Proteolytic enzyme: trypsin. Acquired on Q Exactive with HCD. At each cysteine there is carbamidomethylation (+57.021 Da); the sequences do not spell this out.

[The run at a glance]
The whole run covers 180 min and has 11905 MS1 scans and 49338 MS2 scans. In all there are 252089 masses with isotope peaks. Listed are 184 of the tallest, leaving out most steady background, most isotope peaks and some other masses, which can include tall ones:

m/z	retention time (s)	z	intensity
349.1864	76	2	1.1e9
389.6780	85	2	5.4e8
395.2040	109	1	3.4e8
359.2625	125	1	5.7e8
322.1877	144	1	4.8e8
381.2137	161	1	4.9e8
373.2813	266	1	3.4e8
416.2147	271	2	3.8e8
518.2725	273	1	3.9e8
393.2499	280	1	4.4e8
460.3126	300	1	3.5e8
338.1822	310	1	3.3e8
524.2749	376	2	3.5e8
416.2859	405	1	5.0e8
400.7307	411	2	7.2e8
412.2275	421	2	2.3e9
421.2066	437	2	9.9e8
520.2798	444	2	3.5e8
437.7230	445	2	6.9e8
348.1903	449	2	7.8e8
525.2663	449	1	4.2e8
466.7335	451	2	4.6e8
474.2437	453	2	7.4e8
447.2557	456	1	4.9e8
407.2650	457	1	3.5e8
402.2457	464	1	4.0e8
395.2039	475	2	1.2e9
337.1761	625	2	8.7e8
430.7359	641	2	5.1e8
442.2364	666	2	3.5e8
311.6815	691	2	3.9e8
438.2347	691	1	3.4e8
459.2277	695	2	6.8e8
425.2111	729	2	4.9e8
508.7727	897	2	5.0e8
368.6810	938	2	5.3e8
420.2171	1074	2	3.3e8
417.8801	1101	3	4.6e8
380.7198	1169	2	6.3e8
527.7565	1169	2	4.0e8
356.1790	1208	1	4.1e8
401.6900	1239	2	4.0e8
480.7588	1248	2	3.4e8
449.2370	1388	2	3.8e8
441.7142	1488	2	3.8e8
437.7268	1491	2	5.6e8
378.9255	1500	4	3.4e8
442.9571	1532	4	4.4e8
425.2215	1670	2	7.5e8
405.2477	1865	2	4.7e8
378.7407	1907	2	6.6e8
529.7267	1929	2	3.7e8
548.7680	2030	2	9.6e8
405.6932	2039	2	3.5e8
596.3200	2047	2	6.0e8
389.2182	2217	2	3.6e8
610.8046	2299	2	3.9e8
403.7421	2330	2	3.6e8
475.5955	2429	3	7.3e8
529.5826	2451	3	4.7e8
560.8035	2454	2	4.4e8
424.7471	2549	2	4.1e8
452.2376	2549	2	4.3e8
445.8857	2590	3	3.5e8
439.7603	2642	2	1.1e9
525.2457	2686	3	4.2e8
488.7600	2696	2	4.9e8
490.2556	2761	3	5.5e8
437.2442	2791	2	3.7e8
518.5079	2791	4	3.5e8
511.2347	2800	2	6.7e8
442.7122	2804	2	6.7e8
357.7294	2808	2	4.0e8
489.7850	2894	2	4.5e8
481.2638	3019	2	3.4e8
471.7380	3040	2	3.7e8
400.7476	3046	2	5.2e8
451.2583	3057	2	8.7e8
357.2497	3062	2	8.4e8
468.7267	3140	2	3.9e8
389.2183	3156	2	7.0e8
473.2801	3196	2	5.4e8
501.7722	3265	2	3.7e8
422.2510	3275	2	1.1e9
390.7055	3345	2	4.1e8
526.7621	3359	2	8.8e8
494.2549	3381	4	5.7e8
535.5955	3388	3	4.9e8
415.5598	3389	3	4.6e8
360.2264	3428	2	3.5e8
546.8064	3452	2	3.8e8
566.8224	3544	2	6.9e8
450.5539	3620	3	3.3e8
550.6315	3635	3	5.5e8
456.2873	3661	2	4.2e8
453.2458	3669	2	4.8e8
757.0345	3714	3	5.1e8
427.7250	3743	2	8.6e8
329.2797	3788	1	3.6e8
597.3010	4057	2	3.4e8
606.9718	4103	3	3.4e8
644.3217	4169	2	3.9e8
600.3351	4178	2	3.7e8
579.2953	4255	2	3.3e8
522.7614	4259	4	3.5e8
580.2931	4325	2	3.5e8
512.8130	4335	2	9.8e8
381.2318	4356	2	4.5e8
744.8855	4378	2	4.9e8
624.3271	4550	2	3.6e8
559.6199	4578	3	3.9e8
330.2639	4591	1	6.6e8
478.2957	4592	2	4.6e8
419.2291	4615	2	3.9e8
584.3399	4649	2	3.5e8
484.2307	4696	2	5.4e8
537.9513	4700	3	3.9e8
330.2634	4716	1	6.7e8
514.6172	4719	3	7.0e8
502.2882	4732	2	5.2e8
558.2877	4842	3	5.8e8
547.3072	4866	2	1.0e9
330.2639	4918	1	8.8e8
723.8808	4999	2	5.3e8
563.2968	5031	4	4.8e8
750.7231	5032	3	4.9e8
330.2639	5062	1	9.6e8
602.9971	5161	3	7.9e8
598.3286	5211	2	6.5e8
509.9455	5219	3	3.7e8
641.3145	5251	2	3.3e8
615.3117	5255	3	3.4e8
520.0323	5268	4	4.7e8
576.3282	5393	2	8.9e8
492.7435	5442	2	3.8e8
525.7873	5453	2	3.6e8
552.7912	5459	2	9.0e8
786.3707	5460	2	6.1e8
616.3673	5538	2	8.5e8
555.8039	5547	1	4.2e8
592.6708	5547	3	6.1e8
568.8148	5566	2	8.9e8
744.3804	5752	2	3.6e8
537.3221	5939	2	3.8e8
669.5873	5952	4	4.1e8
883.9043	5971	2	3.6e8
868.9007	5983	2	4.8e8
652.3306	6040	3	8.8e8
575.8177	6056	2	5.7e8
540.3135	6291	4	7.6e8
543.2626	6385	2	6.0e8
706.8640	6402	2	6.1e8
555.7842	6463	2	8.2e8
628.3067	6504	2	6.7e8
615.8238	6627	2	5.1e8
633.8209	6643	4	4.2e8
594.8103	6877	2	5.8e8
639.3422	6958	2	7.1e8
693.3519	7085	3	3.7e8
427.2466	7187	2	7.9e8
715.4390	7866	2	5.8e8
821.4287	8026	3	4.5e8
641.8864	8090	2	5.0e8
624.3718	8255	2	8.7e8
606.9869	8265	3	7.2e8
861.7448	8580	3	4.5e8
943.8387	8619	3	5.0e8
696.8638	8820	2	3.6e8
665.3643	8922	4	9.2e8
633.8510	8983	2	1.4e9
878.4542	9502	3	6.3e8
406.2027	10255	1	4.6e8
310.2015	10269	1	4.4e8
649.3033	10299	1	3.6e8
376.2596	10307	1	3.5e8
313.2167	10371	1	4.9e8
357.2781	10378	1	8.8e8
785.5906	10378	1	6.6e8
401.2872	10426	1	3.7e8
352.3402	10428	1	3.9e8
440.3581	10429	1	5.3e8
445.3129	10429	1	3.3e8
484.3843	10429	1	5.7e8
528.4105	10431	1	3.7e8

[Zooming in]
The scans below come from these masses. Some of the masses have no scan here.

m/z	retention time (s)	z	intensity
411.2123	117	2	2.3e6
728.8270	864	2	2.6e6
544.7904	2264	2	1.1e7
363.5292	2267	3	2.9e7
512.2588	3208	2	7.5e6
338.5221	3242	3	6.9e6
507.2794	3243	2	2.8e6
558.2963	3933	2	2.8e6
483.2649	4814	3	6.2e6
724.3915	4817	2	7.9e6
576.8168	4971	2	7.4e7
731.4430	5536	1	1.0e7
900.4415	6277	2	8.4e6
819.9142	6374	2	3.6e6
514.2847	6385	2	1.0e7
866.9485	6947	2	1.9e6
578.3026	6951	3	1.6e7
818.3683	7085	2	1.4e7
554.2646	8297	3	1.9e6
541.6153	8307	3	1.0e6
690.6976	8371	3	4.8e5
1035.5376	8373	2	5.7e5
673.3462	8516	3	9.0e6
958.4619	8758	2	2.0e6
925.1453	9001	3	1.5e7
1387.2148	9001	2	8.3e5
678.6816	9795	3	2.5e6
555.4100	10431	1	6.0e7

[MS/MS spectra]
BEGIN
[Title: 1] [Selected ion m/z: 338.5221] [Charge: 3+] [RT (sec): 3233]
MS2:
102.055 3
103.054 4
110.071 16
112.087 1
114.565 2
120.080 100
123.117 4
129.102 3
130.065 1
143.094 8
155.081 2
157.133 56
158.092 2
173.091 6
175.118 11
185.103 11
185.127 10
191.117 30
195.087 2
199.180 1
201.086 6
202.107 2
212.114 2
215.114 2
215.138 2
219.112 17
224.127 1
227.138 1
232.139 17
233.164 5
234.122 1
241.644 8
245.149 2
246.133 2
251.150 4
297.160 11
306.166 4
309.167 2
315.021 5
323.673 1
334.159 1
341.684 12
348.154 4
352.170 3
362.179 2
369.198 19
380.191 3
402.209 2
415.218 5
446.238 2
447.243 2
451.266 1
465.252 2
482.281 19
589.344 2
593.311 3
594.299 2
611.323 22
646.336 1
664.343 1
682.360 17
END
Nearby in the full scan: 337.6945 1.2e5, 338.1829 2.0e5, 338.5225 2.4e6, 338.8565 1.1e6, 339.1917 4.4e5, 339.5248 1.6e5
What each peak is:
102.055: imm(E)
110.071: imm(H)
112.087: imm(R-NH3)
120.080: imm(F)
157.133: a_2
158.092: y_1-NH3
173.091: AE-CO internal
175.118: y_1
185.103: y_3(2+)
185.127: b_2
191.117: FA-CO internal
195.087: HG internal
201.086: AE internal
215.114: y_2-NH3
219.112: FA internal
232.139: y_2
241.644: y_4(2+)
251.150: LH internal
297.160: y_5-H2O(2+)
306.166: y_5(2+)
341.684: y_6(2+)
348.154: FAE internal
352.170: y_3-NH3
362.179: ELH-H2O internal
369.198: y_3
380.191: ELH internal
415.218: y_7(2+)
465.252: y_4-NH3
482.281: y_4
593.311: y_5-H2O
594.299: y_5-NH3
611.323: y_5
664.343: y_6-H2O
682.360: y_6
Best hit: ALFAELHGR
Probability: 0.99
Other candidates: none

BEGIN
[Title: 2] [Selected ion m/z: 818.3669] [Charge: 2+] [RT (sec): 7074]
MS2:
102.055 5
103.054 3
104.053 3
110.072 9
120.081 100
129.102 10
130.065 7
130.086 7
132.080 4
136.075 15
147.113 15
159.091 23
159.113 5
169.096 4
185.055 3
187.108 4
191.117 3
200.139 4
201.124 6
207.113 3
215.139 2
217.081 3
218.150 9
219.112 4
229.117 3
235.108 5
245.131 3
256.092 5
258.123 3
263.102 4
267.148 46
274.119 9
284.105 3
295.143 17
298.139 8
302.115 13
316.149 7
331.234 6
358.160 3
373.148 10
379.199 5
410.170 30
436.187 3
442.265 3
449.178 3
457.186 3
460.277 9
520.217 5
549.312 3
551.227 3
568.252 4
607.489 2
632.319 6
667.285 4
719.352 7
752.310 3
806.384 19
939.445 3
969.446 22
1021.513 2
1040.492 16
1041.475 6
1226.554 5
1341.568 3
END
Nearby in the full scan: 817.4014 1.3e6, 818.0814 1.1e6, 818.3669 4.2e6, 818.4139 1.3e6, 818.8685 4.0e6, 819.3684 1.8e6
What each peak is:
102.055: imm(E)
120.081: imm(F)
129.102: y_1-H2O
130.086: y_1-NH3
136.075: imm(Y)
147.113: y_1
159.091: imm(W)
200.139: y_2-H2O
201.124: y_2-NH3
207.113: AY-CO internal
218.150: y_2
235.108: AY internal
258.123: WA internal
263.102: FD internal
267.148: a_2
274.119: DW-CO internal
295.143: b_2
302.115: DW internal
331.234: y_3
358.160: DEL internal
373.148: DWA internal
410.170: b_3
442.265: y_4-H2O
449.178: FDW internal
460.277: y_4
520.217: FDWA internal
632.319: y_6
667.285: b_5
719.352: y_7
806.384: y_8
969.446: y_9
1040.492: y_10
1226.554: y_11
Best hit: FFDWAYSSGDELAK
Probability: 0.99
Other candidates: none

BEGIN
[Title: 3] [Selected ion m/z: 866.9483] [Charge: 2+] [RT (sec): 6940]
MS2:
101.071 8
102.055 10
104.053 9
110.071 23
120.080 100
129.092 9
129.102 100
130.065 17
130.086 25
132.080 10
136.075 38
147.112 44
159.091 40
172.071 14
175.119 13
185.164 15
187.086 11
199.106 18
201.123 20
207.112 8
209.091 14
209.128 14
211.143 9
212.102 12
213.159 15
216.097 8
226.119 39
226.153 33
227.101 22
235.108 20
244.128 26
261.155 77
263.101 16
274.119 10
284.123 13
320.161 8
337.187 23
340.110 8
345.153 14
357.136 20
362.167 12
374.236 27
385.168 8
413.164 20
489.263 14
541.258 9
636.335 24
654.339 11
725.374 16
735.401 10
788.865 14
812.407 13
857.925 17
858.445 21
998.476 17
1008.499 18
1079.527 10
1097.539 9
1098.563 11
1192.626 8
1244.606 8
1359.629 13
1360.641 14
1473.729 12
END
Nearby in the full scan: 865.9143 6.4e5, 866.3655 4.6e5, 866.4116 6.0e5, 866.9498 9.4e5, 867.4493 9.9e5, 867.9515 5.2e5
What each peak is:
102.055: imm(E)
120.080: imm(F)
129.102: y_1-H2O
130.086: y_1-NH3
147.112: y_1
159.091: imm(W)
199.106: PE-CO internal
209.091: PE-H2O internal
209.128: b_2-NH3
226.153: b_2
227.101: PE internal
235.108: FD-CO internal
244.128: y_2-NH3
261.155: y_2
263.101: FD internal
274.119: SW internal
284.123: PEG internal
337.187: b_3-H2O
345.153: ASW internal
362.167: VFD internal
374.236: y_3
413.164: PEGE internal
489.263: y_4
541.258: b_5
636.335: y_5
654.339: b_6
725.374: b_7
735.401: y_6
812.407: b_8
857.925: precursor-H2O(2+)
858.445: precursor-NH3(2+)
998.476: b_9
1008.499: y_8
1079.527: y_9
1097.539: b_10
1192.626: y_10
1244.606: b_11
1359.629: b_12
1360.641: b_12+i
Best hit: KPEGEIASWVFDINK
Probability: 0.99
Other candidates: none

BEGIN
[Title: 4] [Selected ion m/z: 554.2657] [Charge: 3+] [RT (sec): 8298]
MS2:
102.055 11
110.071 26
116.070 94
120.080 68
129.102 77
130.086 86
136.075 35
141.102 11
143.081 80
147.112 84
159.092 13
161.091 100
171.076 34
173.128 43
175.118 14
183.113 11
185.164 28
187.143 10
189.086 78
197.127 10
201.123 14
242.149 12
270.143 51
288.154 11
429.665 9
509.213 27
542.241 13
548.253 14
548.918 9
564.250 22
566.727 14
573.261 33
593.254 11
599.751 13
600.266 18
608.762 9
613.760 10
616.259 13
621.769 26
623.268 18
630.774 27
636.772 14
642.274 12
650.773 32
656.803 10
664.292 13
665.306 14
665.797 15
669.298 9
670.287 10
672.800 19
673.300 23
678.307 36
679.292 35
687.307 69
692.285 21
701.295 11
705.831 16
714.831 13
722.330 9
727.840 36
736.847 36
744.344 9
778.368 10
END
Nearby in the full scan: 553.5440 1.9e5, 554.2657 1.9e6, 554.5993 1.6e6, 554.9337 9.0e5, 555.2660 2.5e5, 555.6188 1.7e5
What each peak is: no assignments
Best hit: unassigned

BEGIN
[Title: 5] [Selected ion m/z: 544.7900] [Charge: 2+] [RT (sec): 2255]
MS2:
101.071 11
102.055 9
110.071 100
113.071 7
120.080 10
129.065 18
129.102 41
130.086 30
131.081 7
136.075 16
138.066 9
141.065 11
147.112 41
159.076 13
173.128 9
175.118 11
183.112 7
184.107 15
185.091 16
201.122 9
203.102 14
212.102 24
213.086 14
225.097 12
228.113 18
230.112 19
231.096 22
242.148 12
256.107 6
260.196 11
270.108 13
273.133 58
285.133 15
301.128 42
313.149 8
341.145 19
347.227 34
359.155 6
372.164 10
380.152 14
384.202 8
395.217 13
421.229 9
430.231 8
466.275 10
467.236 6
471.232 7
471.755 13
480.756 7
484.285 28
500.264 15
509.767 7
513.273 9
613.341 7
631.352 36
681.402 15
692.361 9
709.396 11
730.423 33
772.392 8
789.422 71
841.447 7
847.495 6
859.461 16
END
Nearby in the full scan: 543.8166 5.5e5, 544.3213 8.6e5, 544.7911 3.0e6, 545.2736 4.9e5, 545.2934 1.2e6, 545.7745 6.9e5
What each peak is:
101.071: a_2
102.055: imm(E)
110.071: imm(H)
120.080: imm(F)
129.065: b_2
129.102: y_1-H2O
130.086: y_1-NH3
131.081: GT-CO internal
141.065: GT-H2O internal
147.112: y_1
159.076: GT internal
173.128: SL-CO internal
183.112: SL-H2O internal
201.122: SL internal
203.102: TE-CO internal
212.102: b_3-H2O
213.086: TE-H2O internal
225.097: HS internal
230.112: b_3
231.096: TE internal
260.196: y_2
285.133: FH internal
341.145: b_4-H2O
347.227: y_3
359.155: b_4
372.164: FHS internal
384.202: VFH internal
421.229: y_7-H2O(2+)
430.231: y_7(2+)
466.275: y_4-H2O
471.232: VFHS internal
471.755: y_8-H2O(2+)
480.756: y_8(2+)
484.285: y_4
500.264: y_9-H2O(2+)
613.341: y_5-H2O
631.352: y_5
730.423: y_6
841.447: y_7-H2O
859.461: y_7
Best hit: AGTEVFHSLK
Probability: 0.99
Other candidates: none

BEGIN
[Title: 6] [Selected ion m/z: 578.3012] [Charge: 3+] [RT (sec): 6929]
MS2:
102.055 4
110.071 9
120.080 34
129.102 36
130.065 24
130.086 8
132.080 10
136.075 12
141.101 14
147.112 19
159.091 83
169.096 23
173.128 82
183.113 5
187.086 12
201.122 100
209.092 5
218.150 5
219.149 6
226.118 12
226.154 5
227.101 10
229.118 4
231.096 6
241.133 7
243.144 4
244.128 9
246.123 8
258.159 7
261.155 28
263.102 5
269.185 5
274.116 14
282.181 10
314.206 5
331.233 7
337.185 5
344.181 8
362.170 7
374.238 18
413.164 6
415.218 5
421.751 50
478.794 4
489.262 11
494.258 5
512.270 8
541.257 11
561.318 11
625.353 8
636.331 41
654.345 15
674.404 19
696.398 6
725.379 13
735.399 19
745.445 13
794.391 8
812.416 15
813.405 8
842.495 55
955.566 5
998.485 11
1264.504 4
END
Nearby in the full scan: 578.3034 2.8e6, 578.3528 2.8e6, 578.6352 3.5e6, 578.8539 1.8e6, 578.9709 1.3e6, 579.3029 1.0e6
The same neutral mass as scan 3, at another charge and at about the same time. The peaks in common include scan 3's b_8, b_9, y_1, y_2, y_3, y_4, y_5 and y_6.
What each peak is:
102.055: imm(E)
120.080: imm(F)
129.102: y_1-H2O
130.086: y_1-NH3
147.112: y_1
159.091: imm(W)
169.096: b_3-H2O(2+)
226.154: b_2
243.144: y_2-H2O
244.128: y_2-NH3
261.155: y_2
337.185: b_3-H2O
362.170: VFD internal
374.238: y_3
413.164: PEGE internal
489.262: y_4
541.257: b_5
636.331: y_5
654.345: b_6
725.379: b_7
735.399: y_6
794.391: b_8-H2O
812.416: b_8
998.485: b_9
Best hit: KPEGEIASWVFDINK
Probability: 0.99
Other candidates: none

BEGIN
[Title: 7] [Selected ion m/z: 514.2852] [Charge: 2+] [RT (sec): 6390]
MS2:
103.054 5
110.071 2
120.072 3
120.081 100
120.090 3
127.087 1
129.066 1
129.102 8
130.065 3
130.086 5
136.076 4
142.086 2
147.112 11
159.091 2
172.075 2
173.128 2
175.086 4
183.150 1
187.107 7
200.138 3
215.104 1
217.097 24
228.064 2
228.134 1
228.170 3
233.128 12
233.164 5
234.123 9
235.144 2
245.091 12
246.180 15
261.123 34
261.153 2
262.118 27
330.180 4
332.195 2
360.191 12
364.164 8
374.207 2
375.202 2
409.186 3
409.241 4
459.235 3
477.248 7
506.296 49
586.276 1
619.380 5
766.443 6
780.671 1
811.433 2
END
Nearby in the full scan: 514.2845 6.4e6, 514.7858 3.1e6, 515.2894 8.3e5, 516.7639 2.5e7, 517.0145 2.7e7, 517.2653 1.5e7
What each peak is:
120.081: imm(F)
129.102: y_1-H2O
130.086: y_1-NH3
136.076: imm(Y)
147.112: y_1
228.170: y_2-H2O
233.128: PY-CO internal
234.123: a_2
245.091: b_2-NH3
246.180: y_2
261.123: PY internal
262.118: b_2
360.191: PYV internal
374.207: IPY internal
375.202: NFI internal
409.186: b_3
409.241: y_3
506.296: y_4
619.380: y_5
766.443: y_6
Best hit: FNFIPYVK
Probability: 0.99
Other candidates: none

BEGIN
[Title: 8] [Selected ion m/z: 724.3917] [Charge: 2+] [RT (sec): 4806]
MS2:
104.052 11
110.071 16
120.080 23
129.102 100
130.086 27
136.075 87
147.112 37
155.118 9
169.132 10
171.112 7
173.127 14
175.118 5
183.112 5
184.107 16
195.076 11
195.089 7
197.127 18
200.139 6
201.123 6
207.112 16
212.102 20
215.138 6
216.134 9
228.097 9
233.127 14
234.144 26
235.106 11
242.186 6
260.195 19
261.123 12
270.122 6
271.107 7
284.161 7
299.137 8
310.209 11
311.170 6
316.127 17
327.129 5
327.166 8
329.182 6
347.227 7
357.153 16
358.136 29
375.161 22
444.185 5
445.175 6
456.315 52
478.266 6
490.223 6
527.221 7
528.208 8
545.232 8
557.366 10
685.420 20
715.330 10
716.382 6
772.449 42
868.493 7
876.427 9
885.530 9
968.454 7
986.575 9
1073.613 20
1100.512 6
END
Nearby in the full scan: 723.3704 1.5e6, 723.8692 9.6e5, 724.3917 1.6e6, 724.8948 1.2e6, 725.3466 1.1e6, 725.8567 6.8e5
What each peak is:
129.102: y_1-H2O
130.086: y_1-NH3
136.075: imm(Y)
147.112: y_1
169.132: PV-CO internal
173.127: LS-CO internal
183.112: LS-H2O internal
184.107: a_2
195.076: b_2-NH3
197.127: PV internal
201.123: LS internal
212.102: b_2
215.138: TL internal
233.127: PY-CO internal
242.186: y_2-H2O
260.195: y_2
261.123: PY internal
310.209: PVL internal
327.166: GATP internal
329.182: LSGA internal
357.153: b_3-H2O
358.136: b_3-NH3
375.161: b_3
444.185: b_4-H2O
456.315: y_4
545.232: b_5-H2O
557.366: y_5
685.420: y_7
772.449: y_8
885.530: y_9
986.575: y_10
1073.613: y_11
Best hit: NPYSTLSGATPVLK
Probability: 0.99
Other candidates: none

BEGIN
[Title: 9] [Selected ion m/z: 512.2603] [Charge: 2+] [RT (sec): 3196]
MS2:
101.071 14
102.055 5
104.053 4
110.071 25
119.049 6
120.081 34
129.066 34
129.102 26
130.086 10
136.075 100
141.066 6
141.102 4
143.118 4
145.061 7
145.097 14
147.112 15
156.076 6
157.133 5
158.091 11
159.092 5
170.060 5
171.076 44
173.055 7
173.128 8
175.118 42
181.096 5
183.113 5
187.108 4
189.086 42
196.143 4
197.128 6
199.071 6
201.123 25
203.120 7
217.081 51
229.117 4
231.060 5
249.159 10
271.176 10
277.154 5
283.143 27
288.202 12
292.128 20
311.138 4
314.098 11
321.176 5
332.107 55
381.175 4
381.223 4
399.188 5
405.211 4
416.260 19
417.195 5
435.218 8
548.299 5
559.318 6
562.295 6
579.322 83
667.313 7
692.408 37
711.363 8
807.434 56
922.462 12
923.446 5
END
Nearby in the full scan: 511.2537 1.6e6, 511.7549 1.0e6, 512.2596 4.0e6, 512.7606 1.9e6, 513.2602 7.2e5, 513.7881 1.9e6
What each peak is:
101.071: imm(Q)
136.075: imm(Y)
158.091: y_1-NH3
175.118: y_1
189.086: a_2
199.071: b_2-H2O
201.123: DI-CO internal
217.081: b_2
229.117: DI internal
231.060: DD internal
249.159: IY-CO internal
271.176: y_2-NH3
277.154: IY internal
288.202: y_2
292.128: YQ internal
314.098: b_3-H2O
332.107: b_3
405.211: IYQ internal
416.260: y_3
562.295: y_4-NH3
579.322: y_4
692.408: y_5
807.434: y_6
922.462: y_7
Best hit: TDDIYQIR
Probability: 0.99
Other candidates: none

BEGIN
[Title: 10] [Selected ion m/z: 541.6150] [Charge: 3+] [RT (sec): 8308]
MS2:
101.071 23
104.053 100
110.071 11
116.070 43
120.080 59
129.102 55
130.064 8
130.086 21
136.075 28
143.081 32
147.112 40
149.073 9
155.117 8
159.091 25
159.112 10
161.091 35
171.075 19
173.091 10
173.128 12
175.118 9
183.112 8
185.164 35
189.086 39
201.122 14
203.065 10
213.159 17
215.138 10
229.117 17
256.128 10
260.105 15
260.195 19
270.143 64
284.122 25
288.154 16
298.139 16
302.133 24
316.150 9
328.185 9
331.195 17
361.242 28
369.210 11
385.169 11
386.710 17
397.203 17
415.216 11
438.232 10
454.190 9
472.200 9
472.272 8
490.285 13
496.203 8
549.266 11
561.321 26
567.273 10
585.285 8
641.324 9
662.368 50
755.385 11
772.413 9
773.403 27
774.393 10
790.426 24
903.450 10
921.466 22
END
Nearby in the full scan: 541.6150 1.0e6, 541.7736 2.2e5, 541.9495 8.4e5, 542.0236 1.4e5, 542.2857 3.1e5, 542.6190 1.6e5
What each peak is:
101.071: imm(Q)
104.053: imm(M)
129.102: y_1-H2O
130.086: y_1-NH3
147.112: y_1
161.091: a_2
171.075: b_2-H2O
173.091: TA internal
173.128: TV-CO internal
183.112: TV-H2O internal
185.164: VI-CO internal
189.086: b_2
201.122: TV internal
203.065: DS internal
213.159: VI internal
215.138: TL internal
229.117: ID internal
260.105: MQ internal
260.195: y_2
270.143: b_3-H2O
284.122: DSV-H2O internal
288.154: b_3
298.139: IDS-H2O internal
302.133: DSV internal
316.150: IDS internal
328.185: VID internal
361.242: y_3
386.710: y_7-H2O(2+)
415.216: VIDS internal
472.272: y_4-H2O
490.285: y_4
561.321: y_5
585.285: b_6-H2O
662.368: y_6
772.413: y_7-H2O
773.403: y_7-NH3
790.426: y_7
903.450: y_8-H2O
921.466: y_8
Best hit: STVIDSVMQTAETLK
Probability: 0.99
Other candidates: none

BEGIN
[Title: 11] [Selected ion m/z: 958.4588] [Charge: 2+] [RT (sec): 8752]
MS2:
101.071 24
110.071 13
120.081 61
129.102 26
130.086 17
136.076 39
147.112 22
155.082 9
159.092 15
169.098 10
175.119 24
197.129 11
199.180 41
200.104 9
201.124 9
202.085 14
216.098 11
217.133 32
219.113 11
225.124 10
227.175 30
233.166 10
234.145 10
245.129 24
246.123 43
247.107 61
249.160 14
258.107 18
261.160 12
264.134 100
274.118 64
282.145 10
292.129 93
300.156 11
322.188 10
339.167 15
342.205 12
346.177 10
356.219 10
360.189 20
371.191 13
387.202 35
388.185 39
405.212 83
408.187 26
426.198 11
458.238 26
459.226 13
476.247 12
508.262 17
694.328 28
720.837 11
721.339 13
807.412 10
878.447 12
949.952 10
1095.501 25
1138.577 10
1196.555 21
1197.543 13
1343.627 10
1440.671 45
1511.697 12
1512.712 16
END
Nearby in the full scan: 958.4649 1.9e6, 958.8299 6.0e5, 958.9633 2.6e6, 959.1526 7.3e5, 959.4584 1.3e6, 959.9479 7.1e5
What each peak is:
101.071: a_1
120.081: imm(F)
136.076: imm(Y)
159.092: imm(W)
169.098: AP internal
175.119: y_1
217.133: PF-CO internal
245.129: PF internal
264.134: a_2
274.118: b_2-H2O
282.145: IGE-H2O internal
292.129: b_2
300.156: IGE internal
322.188: y_2
346.177: PFT internal
371.191: AIGE internal
387.202: b_3-H2O
388.185: b_3-NH3
405.212: b_3
458.238: b_4-H2O
459.226: b_4-NH3
476.247: b_4
508.262: y_3
694.328: y_5
720.837: y_12(2+)
721.339: y_12(2+)+i
807.412: y_6
878.447: b_8
949.952: precursor-NH3(2+)
1095.501: y_9
1196.555: y_10
1343.627: y_11
1440.671: y_12
1511.697: y_13
1512.712: y_13+i
Best hit: QYLAPFTGCAIGEWFR
Probability: 0.99
Other candidates: none

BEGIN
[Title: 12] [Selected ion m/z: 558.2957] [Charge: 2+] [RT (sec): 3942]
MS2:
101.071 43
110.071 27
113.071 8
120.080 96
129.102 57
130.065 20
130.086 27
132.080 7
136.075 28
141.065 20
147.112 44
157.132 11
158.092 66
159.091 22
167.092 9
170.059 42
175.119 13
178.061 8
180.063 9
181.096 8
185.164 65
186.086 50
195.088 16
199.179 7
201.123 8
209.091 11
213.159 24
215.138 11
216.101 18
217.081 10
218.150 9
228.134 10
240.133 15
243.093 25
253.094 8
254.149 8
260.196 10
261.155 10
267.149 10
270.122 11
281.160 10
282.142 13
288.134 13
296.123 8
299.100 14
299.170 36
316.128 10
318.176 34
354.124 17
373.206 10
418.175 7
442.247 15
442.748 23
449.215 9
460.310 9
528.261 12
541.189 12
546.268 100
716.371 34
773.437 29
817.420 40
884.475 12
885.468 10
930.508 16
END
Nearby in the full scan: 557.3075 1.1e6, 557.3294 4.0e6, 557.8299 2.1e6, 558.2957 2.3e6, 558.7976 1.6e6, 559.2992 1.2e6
What each peak is:
129.102: y_1-H2O
130.086: y_1-NH3
147.112: y_1
158.092: a_2
186.086: b_2
261.155: y_3
281.160: b_3-H2O
282.142: b_3-NH3
299.170: b_3
318.176: y_4
449.215: y_5
546.268: y_6
716.371: y_8
817.420: y_9
930.508: y_10
Best hit: NALTGLPMGGGK
Probability: 0.99
Other candidates: none

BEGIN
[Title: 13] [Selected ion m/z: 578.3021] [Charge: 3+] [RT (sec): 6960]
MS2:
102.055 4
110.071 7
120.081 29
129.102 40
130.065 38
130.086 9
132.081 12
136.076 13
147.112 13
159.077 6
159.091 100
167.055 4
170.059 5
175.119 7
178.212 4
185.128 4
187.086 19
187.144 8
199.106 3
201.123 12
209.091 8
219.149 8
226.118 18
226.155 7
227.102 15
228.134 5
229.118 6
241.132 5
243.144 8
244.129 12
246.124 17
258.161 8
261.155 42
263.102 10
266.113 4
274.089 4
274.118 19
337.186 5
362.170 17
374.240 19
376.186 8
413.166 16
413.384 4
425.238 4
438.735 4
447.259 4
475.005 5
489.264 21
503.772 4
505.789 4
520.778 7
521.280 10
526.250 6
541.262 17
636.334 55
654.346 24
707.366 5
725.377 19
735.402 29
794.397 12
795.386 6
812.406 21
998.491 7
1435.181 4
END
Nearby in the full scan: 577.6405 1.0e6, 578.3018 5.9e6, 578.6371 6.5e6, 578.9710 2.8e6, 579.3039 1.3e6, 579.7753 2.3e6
The same neutral mass as scan 3, at another charge and at about the same time. Shared peaks include scan 3's b_8, b_9, y_1, y_2, y_3, y_4, y_5 and y_6.
What each peak is:
102.055: imm(E)
120.081: imm(F)
129.102: y_1-H2O
130.086: y_1-NH3
147.112: y_1
159.077: AS internal
159.091: imm(W)
185.128: IA internal
199.106: PE-CO internal
201.123: DI-CO internal
209.091: PE-H2O internal
226.155: b_2
227.102: PE internal
228.134: IN internal
229.118: DI internal
243.144: y_2-H2O
244.129: y_2-NH3
246.124: SW-CO internal
261.155: y_2
263.102: FD internal
274.118: SW internal
337.186: b_3-H2O
362.170: VFD internal
374.240: y_3
376.186: FDI internal
413.166: PEGE internal
489.264: y_4
526.250: PEGEI internal
541.262: b_5
636.334: y_5
654.346: b_6
707.366: b_7-H2O
725.377: b_7
735.402: y_6
794.397: b_8-H2O
795.386: b_8-NH3
812.406: b_8
998.491: b_9
Best hit: KPEGEIASWVFDINK
Probability: 0.99
Other candidates: none

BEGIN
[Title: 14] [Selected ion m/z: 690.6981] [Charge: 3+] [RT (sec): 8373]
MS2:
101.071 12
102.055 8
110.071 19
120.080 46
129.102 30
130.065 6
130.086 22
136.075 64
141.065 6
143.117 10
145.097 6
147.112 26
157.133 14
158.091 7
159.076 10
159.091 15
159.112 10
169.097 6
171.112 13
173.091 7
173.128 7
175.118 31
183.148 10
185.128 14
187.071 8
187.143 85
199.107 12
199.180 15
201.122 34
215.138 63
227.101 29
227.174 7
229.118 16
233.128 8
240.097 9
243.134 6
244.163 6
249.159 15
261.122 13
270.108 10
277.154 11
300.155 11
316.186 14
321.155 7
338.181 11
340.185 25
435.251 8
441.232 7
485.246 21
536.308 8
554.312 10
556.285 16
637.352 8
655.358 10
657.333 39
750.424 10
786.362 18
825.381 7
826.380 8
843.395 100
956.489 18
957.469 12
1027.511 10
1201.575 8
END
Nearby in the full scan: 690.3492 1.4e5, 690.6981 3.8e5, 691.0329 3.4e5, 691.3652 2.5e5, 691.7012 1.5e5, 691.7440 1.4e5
What each peak is:
102.055: imm(E)
120.080: imm(F)
136.075: imm(Y)
141.065: SA-H2O internal
143.117: LG-CO internal
145.097: TA-CO internal
157.133: AL-CO internal
158.091: y_1-NH3
159.076: SA internal
171.112: LG internal
173.091: TA internal
175.118: y_1
185.128: AL internal
187.071: GE internal
187.143: a_2
199.107: TP internal
199.180: LL-CO internal
215.138: b_2
227.101: PE internal
227.174: LL internal
243.134: EL internal
300.155: LGE internal
316.186: b_3
321.155: y_2-NH3
338.181: y_2
340.185: PEL internal
441.232: LTPE internal
485.246: y_3
554.312: PELLT internal
556.285: y_4
637.352: b_6-H2O
655.358: b_6
657.333: y_5
825.381: y_7-H2O
826.380: y_7-H2O+i
843.395: y_7
1027.511: y_9
1201.575: y_11
Best hit: TLTPELLTSSALGETAFYR
Probability: 0.99
Other candidates: none

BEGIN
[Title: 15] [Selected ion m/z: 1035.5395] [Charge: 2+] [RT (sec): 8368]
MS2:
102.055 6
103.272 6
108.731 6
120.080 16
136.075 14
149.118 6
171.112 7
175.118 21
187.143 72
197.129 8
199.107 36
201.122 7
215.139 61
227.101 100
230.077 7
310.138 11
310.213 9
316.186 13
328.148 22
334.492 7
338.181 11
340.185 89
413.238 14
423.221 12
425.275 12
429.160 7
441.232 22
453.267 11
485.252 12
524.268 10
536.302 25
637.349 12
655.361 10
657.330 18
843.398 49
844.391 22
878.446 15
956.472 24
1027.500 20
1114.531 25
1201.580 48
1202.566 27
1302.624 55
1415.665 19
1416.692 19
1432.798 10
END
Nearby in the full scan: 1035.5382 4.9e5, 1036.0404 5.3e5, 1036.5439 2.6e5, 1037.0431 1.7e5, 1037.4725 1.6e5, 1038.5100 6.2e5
The same neutral mass as scan 14, in a different charge state and at about the same time. Shared peaks include that scan's b_6, y_1, y_2, y_3, y_5, y_7, y_9 and y_11.
What each peak is:
102.055: imm(E)
120.080: imm(F)
136.075: imm(Y)
171.112: LG internal
175.118: y_1
187.143: a_2
197.129: b_2-H2O
199.107: TP internal
215.139: b_2
227.101: PE internal
310.138: TPE-H2O internal
316.186: b_3
328.148: TPE internal
338.181: y_2
340.185: PEL internal
413.238: b_4
441.232: LTPE internal
453.267: PELL internal
485.252: y_3
524.268: b_5-H2O
637.349: b_6-H2O
655.361: b_6
657.330: y_5
843.398: y_7
956.472: y_8
1027.500: y_9
1114.531: y_10
1201.580: y_11
1302.624: y_12
Best hit: TLTPELLTSSALGETAFYR
Probability: 0.99
Other candidates: none

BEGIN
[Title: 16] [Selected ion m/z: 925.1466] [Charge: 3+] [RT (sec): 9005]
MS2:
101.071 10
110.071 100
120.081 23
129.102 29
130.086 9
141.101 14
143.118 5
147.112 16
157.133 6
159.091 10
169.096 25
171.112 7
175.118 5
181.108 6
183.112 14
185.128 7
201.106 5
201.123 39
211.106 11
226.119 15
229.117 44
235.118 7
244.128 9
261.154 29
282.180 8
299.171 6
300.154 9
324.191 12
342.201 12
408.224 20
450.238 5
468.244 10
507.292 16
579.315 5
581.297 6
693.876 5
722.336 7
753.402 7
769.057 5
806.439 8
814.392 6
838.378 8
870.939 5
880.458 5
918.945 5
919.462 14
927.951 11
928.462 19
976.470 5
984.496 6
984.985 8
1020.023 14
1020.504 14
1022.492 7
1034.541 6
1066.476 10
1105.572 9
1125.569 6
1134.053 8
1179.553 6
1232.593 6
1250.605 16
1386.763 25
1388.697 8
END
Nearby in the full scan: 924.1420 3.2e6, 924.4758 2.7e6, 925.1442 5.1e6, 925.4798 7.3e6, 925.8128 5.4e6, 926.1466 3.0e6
What each peak is:
110.071: imm(H)
120.081: imm(F)
129.102: y_1-H2O
130.086: y_1-NH3
141.101: PA-CO internal
147.112: y_1
157.133: LA-CO internal
159.091: imm(W)
169.096: PA internal
185.128: LA internal
201.123: a_2
211.106: b_2-H2O
229.117: b_2
235.118: HP internal
244.128: y_2-NH3
261.154: y_2
282.180: PAI internal
300.154: IAD internal
324.191: b_3-H2O
342.201: b_3
408.224: y_3
468.244: PAIAD internal
507.292: y_4
581.297: b_11-H2O(2+)
693.876: y_13(2+)
722.336: b_7
753.402: y_14-H2O(2+)
806.439: y_7
918.945: b_18-H2O(2+)
919.462: precursor-NH3(3+)
927.951: b_18(2+)
984.496: b_19(2+)
1020.023: b_20(2+)
1034.541: y_9
1066.476: b_10
1105.572: y_10
1134.053: b_22(2+)
1179.553: b_11
1232.593: b_12-H2O
1250.605: b_12
1386.763: y_13
Best hit: EVLAGHDGTWIAHPAIADIALDVFNK
Probability: 0.99
Other candidates: none

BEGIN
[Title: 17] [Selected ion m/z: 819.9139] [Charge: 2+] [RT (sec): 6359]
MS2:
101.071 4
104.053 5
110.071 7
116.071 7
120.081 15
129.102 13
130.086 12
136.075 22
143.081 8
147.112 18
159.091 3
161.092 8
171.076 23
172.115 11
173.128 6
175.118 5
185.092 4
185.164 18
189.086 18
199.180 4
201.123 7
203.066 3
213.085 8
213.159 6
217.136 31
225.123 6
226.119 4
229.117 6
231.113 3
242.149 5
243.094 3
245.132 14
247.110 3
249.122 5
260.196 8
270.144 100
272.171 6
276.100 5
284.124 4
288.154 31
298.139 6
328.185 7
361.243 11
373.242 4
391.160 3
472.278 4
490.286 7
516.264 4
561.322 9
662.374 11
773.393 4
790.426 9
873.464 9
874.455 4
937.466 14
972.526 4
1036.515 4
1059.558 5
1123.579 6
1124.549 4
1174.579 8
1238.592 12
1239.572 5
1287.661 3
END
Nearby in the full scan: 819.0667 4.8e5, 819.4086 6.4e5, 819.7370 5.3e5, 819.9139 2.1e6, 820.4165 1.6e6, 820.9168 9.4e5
Compared with scan 10, this peptide measures about 15.99 Da heavier. Recurring here: that scan's b_3, y_1, y_2, y_3, y_4, y_5, y_6 and y_7. Shifted by that mass: scan 10's y_8 to 937.466.
What each peak is:
101.071: imm(Q)
104.053: imm(M)
129.102: y_1-H2O
130.086: y_1-NH3
147.112: y_1
161.092: a_2
171.076: b_2-H2O
173.128: TV-CO internal
185.164: VI-CO internal
189.086: b_2
201.123: TV internal
203.066: DS internal
213.159: VI internal
229.117: ID internal
247.110: VM[Oxidation] internal
260.196: y_2
270.144: b_3-H2O
276.100: M[Oxidation]Q internal
288.154: b_3
328.185: VID internal
361.243: y_3
472.278: y_4-H2O
490.286: y_4
516.264: b_5
561.322: y_5
662.374: y_6
790.426: y_7
873.464: y_8-CH4SO
937.466: y_8
1059.558: y_10-CH4SO
1238.592: y_11
Best hit: STVIDSVM[Oxidation]QTAETLK
Probability: 0.99
Other candidates: none

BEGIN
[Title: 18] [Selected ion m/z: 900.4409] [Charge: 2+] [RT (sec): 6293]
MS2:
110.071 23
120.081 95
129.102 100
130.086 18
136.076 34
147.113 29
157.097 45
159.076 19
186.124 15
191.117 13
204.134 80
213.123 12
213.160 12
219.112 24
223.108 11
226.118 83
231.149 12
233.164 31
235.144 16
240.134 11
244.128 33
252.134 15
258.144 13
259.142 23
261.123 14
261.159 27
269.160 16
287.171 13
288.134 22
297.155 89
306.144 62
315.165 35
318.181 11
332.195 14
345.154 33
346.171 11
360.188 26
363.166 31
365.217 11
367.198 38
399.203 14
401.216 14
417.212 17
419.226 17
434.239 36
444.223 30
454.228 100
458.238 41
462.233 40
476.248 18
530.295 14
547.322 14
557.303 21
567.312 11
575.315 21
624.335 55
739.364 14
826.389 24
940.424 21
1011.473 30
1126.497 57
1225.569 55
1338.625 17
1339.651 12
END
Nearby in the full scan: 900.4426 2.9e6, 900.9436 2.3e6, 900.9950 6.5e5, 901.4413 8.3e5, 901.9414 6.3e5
What each peak is:
120.081: imm(F)
129.102: a_2
130.086: y_1-NH3
136.076: imm(Y)
147.113: y_1
157.097: b_2
159.076: SA internal
186.124: y_2-H2O
191.117: AF-CO internal
204.134: y_2
213.160: IV internal
219.112: AF internal
226.118: b_3-H2O
233.164: FI-CO internal
240.134: VSA-H2O internal
244.128: b_3
258.144: VSA internal
261.159: FI internal
287.171: a_4
288.134: SAF-H2O internal
297.155: b_4-H2O
306.144: SAF internal
315.165: b_4
332.195: AFI internal
367.198: y_3
419.226: SAFI internal
434.239: a_5
444.223: b_5-H2O
454.228: y_4
462.233: b_5
547.322: a_6
557.303: b_6-H2O
567.312: y_5
575.315: b_6
624.335: y_6
739.364: y_7
826.389: y_8
1011.473: y_10
1126.497: y_11
1225.569: y_12
Best hit: GVSAFIVDANSDGISYGK
Probability: 0.99
Other candidates: none

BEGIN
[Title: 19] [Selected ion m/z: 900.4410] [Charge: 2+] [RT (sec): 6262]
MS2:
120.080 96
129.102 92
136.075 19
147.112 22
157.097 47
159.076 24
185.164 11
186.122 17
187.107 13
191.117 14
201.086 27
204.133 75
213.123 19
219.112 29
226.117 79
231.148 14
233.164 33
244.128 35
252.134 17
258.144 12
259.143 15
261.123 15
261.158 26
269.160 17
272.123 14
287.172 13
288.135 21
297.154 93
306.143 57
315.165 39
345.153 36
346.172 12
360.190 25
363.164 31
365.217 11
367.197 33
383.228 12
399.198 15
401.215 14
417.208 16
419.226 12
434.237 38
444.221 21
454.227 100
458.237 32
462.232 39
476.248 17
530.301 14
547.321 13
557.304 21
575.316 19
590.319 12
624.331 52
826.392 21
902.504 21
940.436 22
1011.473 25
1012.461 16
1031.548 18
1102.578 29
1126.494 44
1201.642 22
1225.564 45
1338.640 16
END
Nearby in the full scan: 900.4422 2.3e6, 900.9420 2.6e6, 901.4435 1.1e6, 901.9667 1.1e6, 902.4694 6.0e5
The same precursor as scan 18. Shared peaks include scan 18's y_2, y_3, y_4, y_6, y_8, y_10, y_11 and y_12.
What each peak is:
120.080: imm(F)
129.102: a_2
136.075: imm(Y)
147.112: y_1
157.097: b_2
159.076: SA internal
186.122: y_2-H2O
187.107: y_2-NH3
191.117: AF-CO internal
204.133: y_2
219.112: AF internal
226.117: b_3-H2O
233.164: FI-CO internal
244.128: b_3
258.144: VSA internal
261.158: FI internal
287.172: a_4
288.135: SAF-H2O internal
297.154: b_4-H2O
306.143: SAF internal
315.165: b_4
367.197: y_3
419.226: SAFI internal
434.237: a_5
444.221: b_5-H2O
454.227: y_4
462.232: b_5
547.321: a_6
557.304: b_6-H2O
575.316: b_6
624.331: y_6
826.392: y_8
940.436: y_9
1011.473: y_10
1126.494: y_11
1225.564: y_12
1338.640: y_13
Best hit: GVSAFIVDANSDGISYGK
Probability: 0.99
Other candidates: none

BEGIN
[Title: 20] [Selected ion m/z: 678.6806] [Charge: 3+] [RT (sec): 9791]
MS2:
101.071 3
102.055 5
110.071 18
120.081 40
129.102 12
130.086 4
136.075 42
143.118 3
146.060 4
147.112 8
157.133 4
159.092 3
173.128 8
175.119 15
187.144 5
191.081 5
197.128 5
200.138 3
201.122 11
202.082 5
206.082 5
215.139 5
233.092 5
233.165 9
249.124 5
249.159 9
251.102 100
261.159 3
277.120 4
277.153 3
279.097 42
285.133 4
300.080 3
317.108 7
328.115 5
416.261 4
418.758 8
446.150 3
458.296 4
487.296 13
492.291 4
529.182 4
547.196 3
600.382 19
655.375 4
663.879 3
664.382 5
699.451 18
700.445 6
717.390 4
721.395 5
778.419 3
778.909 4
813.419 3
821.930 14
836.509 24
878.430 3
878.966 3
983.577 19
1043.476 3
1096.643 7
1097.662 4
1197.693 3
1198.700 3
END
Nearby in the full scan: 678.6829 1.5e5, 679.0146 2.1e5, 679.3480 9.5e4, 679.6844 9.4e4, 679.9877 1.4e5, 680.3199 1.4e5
What each peak is: no assignments
Best hit: unidentified

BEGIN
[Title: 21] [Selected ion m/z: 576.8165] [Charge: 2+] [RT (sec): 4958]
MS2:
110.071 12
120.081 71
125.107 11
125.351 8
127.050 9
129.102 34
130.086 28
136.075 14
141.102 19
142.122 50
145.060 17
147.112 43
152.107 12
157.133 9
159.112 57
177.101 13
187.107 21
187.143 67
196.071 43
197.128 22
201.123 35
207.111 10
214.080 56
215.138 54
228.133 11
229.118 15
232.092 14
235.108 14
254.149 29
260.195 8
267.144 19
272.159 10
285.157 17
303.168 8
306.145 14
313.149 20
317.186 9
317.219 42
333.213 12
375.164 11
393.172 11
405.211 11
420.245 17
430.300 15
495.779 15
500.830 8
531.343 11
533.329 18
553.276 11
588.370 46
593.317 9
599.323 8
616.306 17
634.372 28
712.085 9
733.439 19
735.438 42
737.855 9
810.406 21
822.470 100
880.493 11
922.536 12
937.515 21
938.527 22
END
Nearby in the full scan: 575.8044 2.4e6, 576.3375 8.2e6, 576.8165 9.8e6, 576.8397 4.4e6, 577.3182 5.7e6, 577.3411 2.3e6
What each peak is:
120.081: imm(F)
127.050: b_2-H2O
129.102: y_1-H2O
130.086: y_1-NH3
145.060: b_2
147.112: y_1
214.080: b_3-H2O
232.092: b_3
260.195: y_2
306.145: FGT internal
313.149: b_4-H2O
317.219: y_3
393.172: SFGT internal
430.300: y_4
495.779: y_10-H2O(2+)
531.343: y_5
588.370: y_6
735.438: y_7
822.470: y_8
Best hit: GSSVSFGTIGLK
Probability: 0.99
Other candidates: none
Likely co-fragmented peptide: LTGFVTISSVK (2+, m/z 576.34): b_2 215.138, b_3 272.159, y_3 333.213, y_4 420.245, y_5 533.329, y_6 634.372, y_7 733.439

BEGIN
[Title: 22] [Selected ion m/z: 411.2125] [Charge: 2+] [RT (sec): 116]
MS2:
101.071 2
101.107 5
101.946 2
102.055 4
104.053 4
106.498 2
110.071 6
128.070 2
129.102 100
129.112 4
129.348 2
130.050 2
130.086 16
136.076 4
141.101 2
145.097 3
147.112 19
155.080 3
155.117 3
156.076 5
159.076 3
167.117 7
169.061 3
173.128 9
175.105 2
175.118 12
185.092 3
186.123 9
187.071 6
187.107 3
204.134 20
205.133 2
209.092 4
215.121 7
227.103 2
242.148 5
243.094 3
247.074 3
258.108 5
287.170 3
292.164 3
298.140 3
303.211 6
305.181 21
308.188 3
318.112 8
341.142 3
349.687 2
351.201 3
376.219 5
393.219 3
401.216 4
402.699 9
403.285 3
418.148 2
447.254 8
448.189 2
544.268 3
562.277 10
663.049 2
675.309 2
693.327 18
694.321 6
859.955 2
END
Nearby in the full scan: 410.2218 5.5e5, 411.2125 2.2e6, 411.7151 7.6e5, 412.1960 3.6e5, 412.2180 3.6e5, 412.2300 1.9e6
What each peak is:
101.107: a_1
104.053: imm(M)
129.102: y_1-H2O
130.086: y_1-NH3
147.112: y_1
186.123: y_2-H2O
187.107: y_2-NH3
204.134: y_2
258.108: DAA internal
287.170: y_3-H2O
305.181: y_3
318.112: MDA internal
376.219: y_4
402.699: precursor-NH3(2+)
447.254: y_5
544.268: y_6-H2O
562.277: y_6
675.309: b_7
693.327: y_7
Best hit: KMDAATGK
Probability: 0.99
Other candidates: none

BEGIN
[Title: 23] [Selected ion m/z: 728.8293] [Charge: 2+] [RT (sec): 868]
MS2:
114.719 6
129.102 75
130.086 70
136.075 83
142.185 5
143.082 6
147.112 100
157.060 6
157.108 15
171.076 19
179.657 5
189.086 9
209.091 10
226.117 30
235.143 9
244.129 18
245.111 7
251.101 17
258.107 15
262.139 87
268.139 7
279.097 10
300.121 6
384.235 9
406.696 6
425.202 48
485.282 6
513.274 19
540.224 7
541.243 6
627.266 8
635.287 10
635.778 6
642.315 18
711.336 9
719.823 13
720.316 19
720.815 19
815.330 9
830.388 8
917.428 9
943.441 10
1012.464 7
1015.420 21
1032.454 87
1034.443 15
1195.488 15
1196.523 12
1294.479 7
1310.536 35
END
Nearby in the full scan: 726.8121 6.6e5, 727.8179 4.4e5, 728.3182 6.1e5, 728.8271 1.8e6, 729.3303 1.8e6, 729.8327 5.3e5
What each peak is:
129.102: y_1-H2O
130.086: y_1-NH3
136.075: imm(Y)
147.112: y_1
171.076: ST-H2O internal
189.086: ST internal
244.129: y_2-H2O
245.111: y_2-NH3
251.101: DY-CO internal
262.139: y_2
268.139: b_2-NH3
279.097: DY internal
384.235: b_3
406.696: b_7-H2O(2+)
425.202: y_3
485.282: a_4
513.274: b_4
540.224: y_4
627.266: y_5
642.315: b_5
711.336: b_6-H2O
719.823: precursor-H2O(2+)
720.316: precursor-NH3(2+)
720.815: precursor-NH3(2+)+i
815.330: y_7
830.388: b_7
917.428: b_8
1015.420: b_9-NH3
1032.454: b_9
1310.536: b_11
Best hit: RQVEESTSDYDK
Probability: 0.99
Other candidates: none

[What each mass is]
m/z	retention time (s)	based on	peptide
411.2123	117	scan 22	KMDAATGK
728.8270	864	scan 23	RQVEESTSDYDK
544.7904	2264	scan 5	AGTEVFHSLK
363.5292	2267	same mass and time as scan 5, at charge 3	AGTEVFHSLK
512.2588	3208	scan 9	TDDIYQIR
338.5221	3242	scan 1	ALFAELHGR
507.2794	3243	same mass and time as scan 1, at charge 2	ALFAELHGR
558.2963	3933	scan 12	NALTGLPMGGGK
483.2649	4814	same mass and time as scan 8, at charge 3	NPYSTLSGATPVLK
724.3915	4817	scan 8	NPYSTLSGATPVLK
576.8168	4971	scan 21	GSSVSFGTIGLK
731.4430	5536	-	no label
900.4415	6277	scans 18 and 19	GVSAFIVDANSDGISYGK
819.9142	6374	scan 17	STVIDSVM[Oxidation]QTAETLK
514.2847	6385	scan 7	FNFIPYVK
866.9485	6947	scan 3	KPEGEIASWVFDINK
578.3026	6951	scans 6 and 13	KPEGEIASWVFDINK
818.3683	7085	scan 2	FFDWAYSSGDELAK
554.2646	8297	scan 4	no label
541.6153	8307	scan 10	STVIDSVMQTAETLK
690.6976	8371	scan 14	TLTPELLTSSALGETAFYR
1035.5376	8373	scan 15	TLTPELLTSSALGETAFYR
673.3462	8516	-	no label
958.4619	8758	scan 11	QYLAPFTGCAIGEWFR
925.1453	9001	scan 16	EVLAGHDGTWIAHPAIADIALDVFNK
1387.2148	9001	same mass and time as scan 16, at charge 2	EVLAGHDGTWIAHPAIADIALDVFNK
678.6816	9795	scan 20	no label
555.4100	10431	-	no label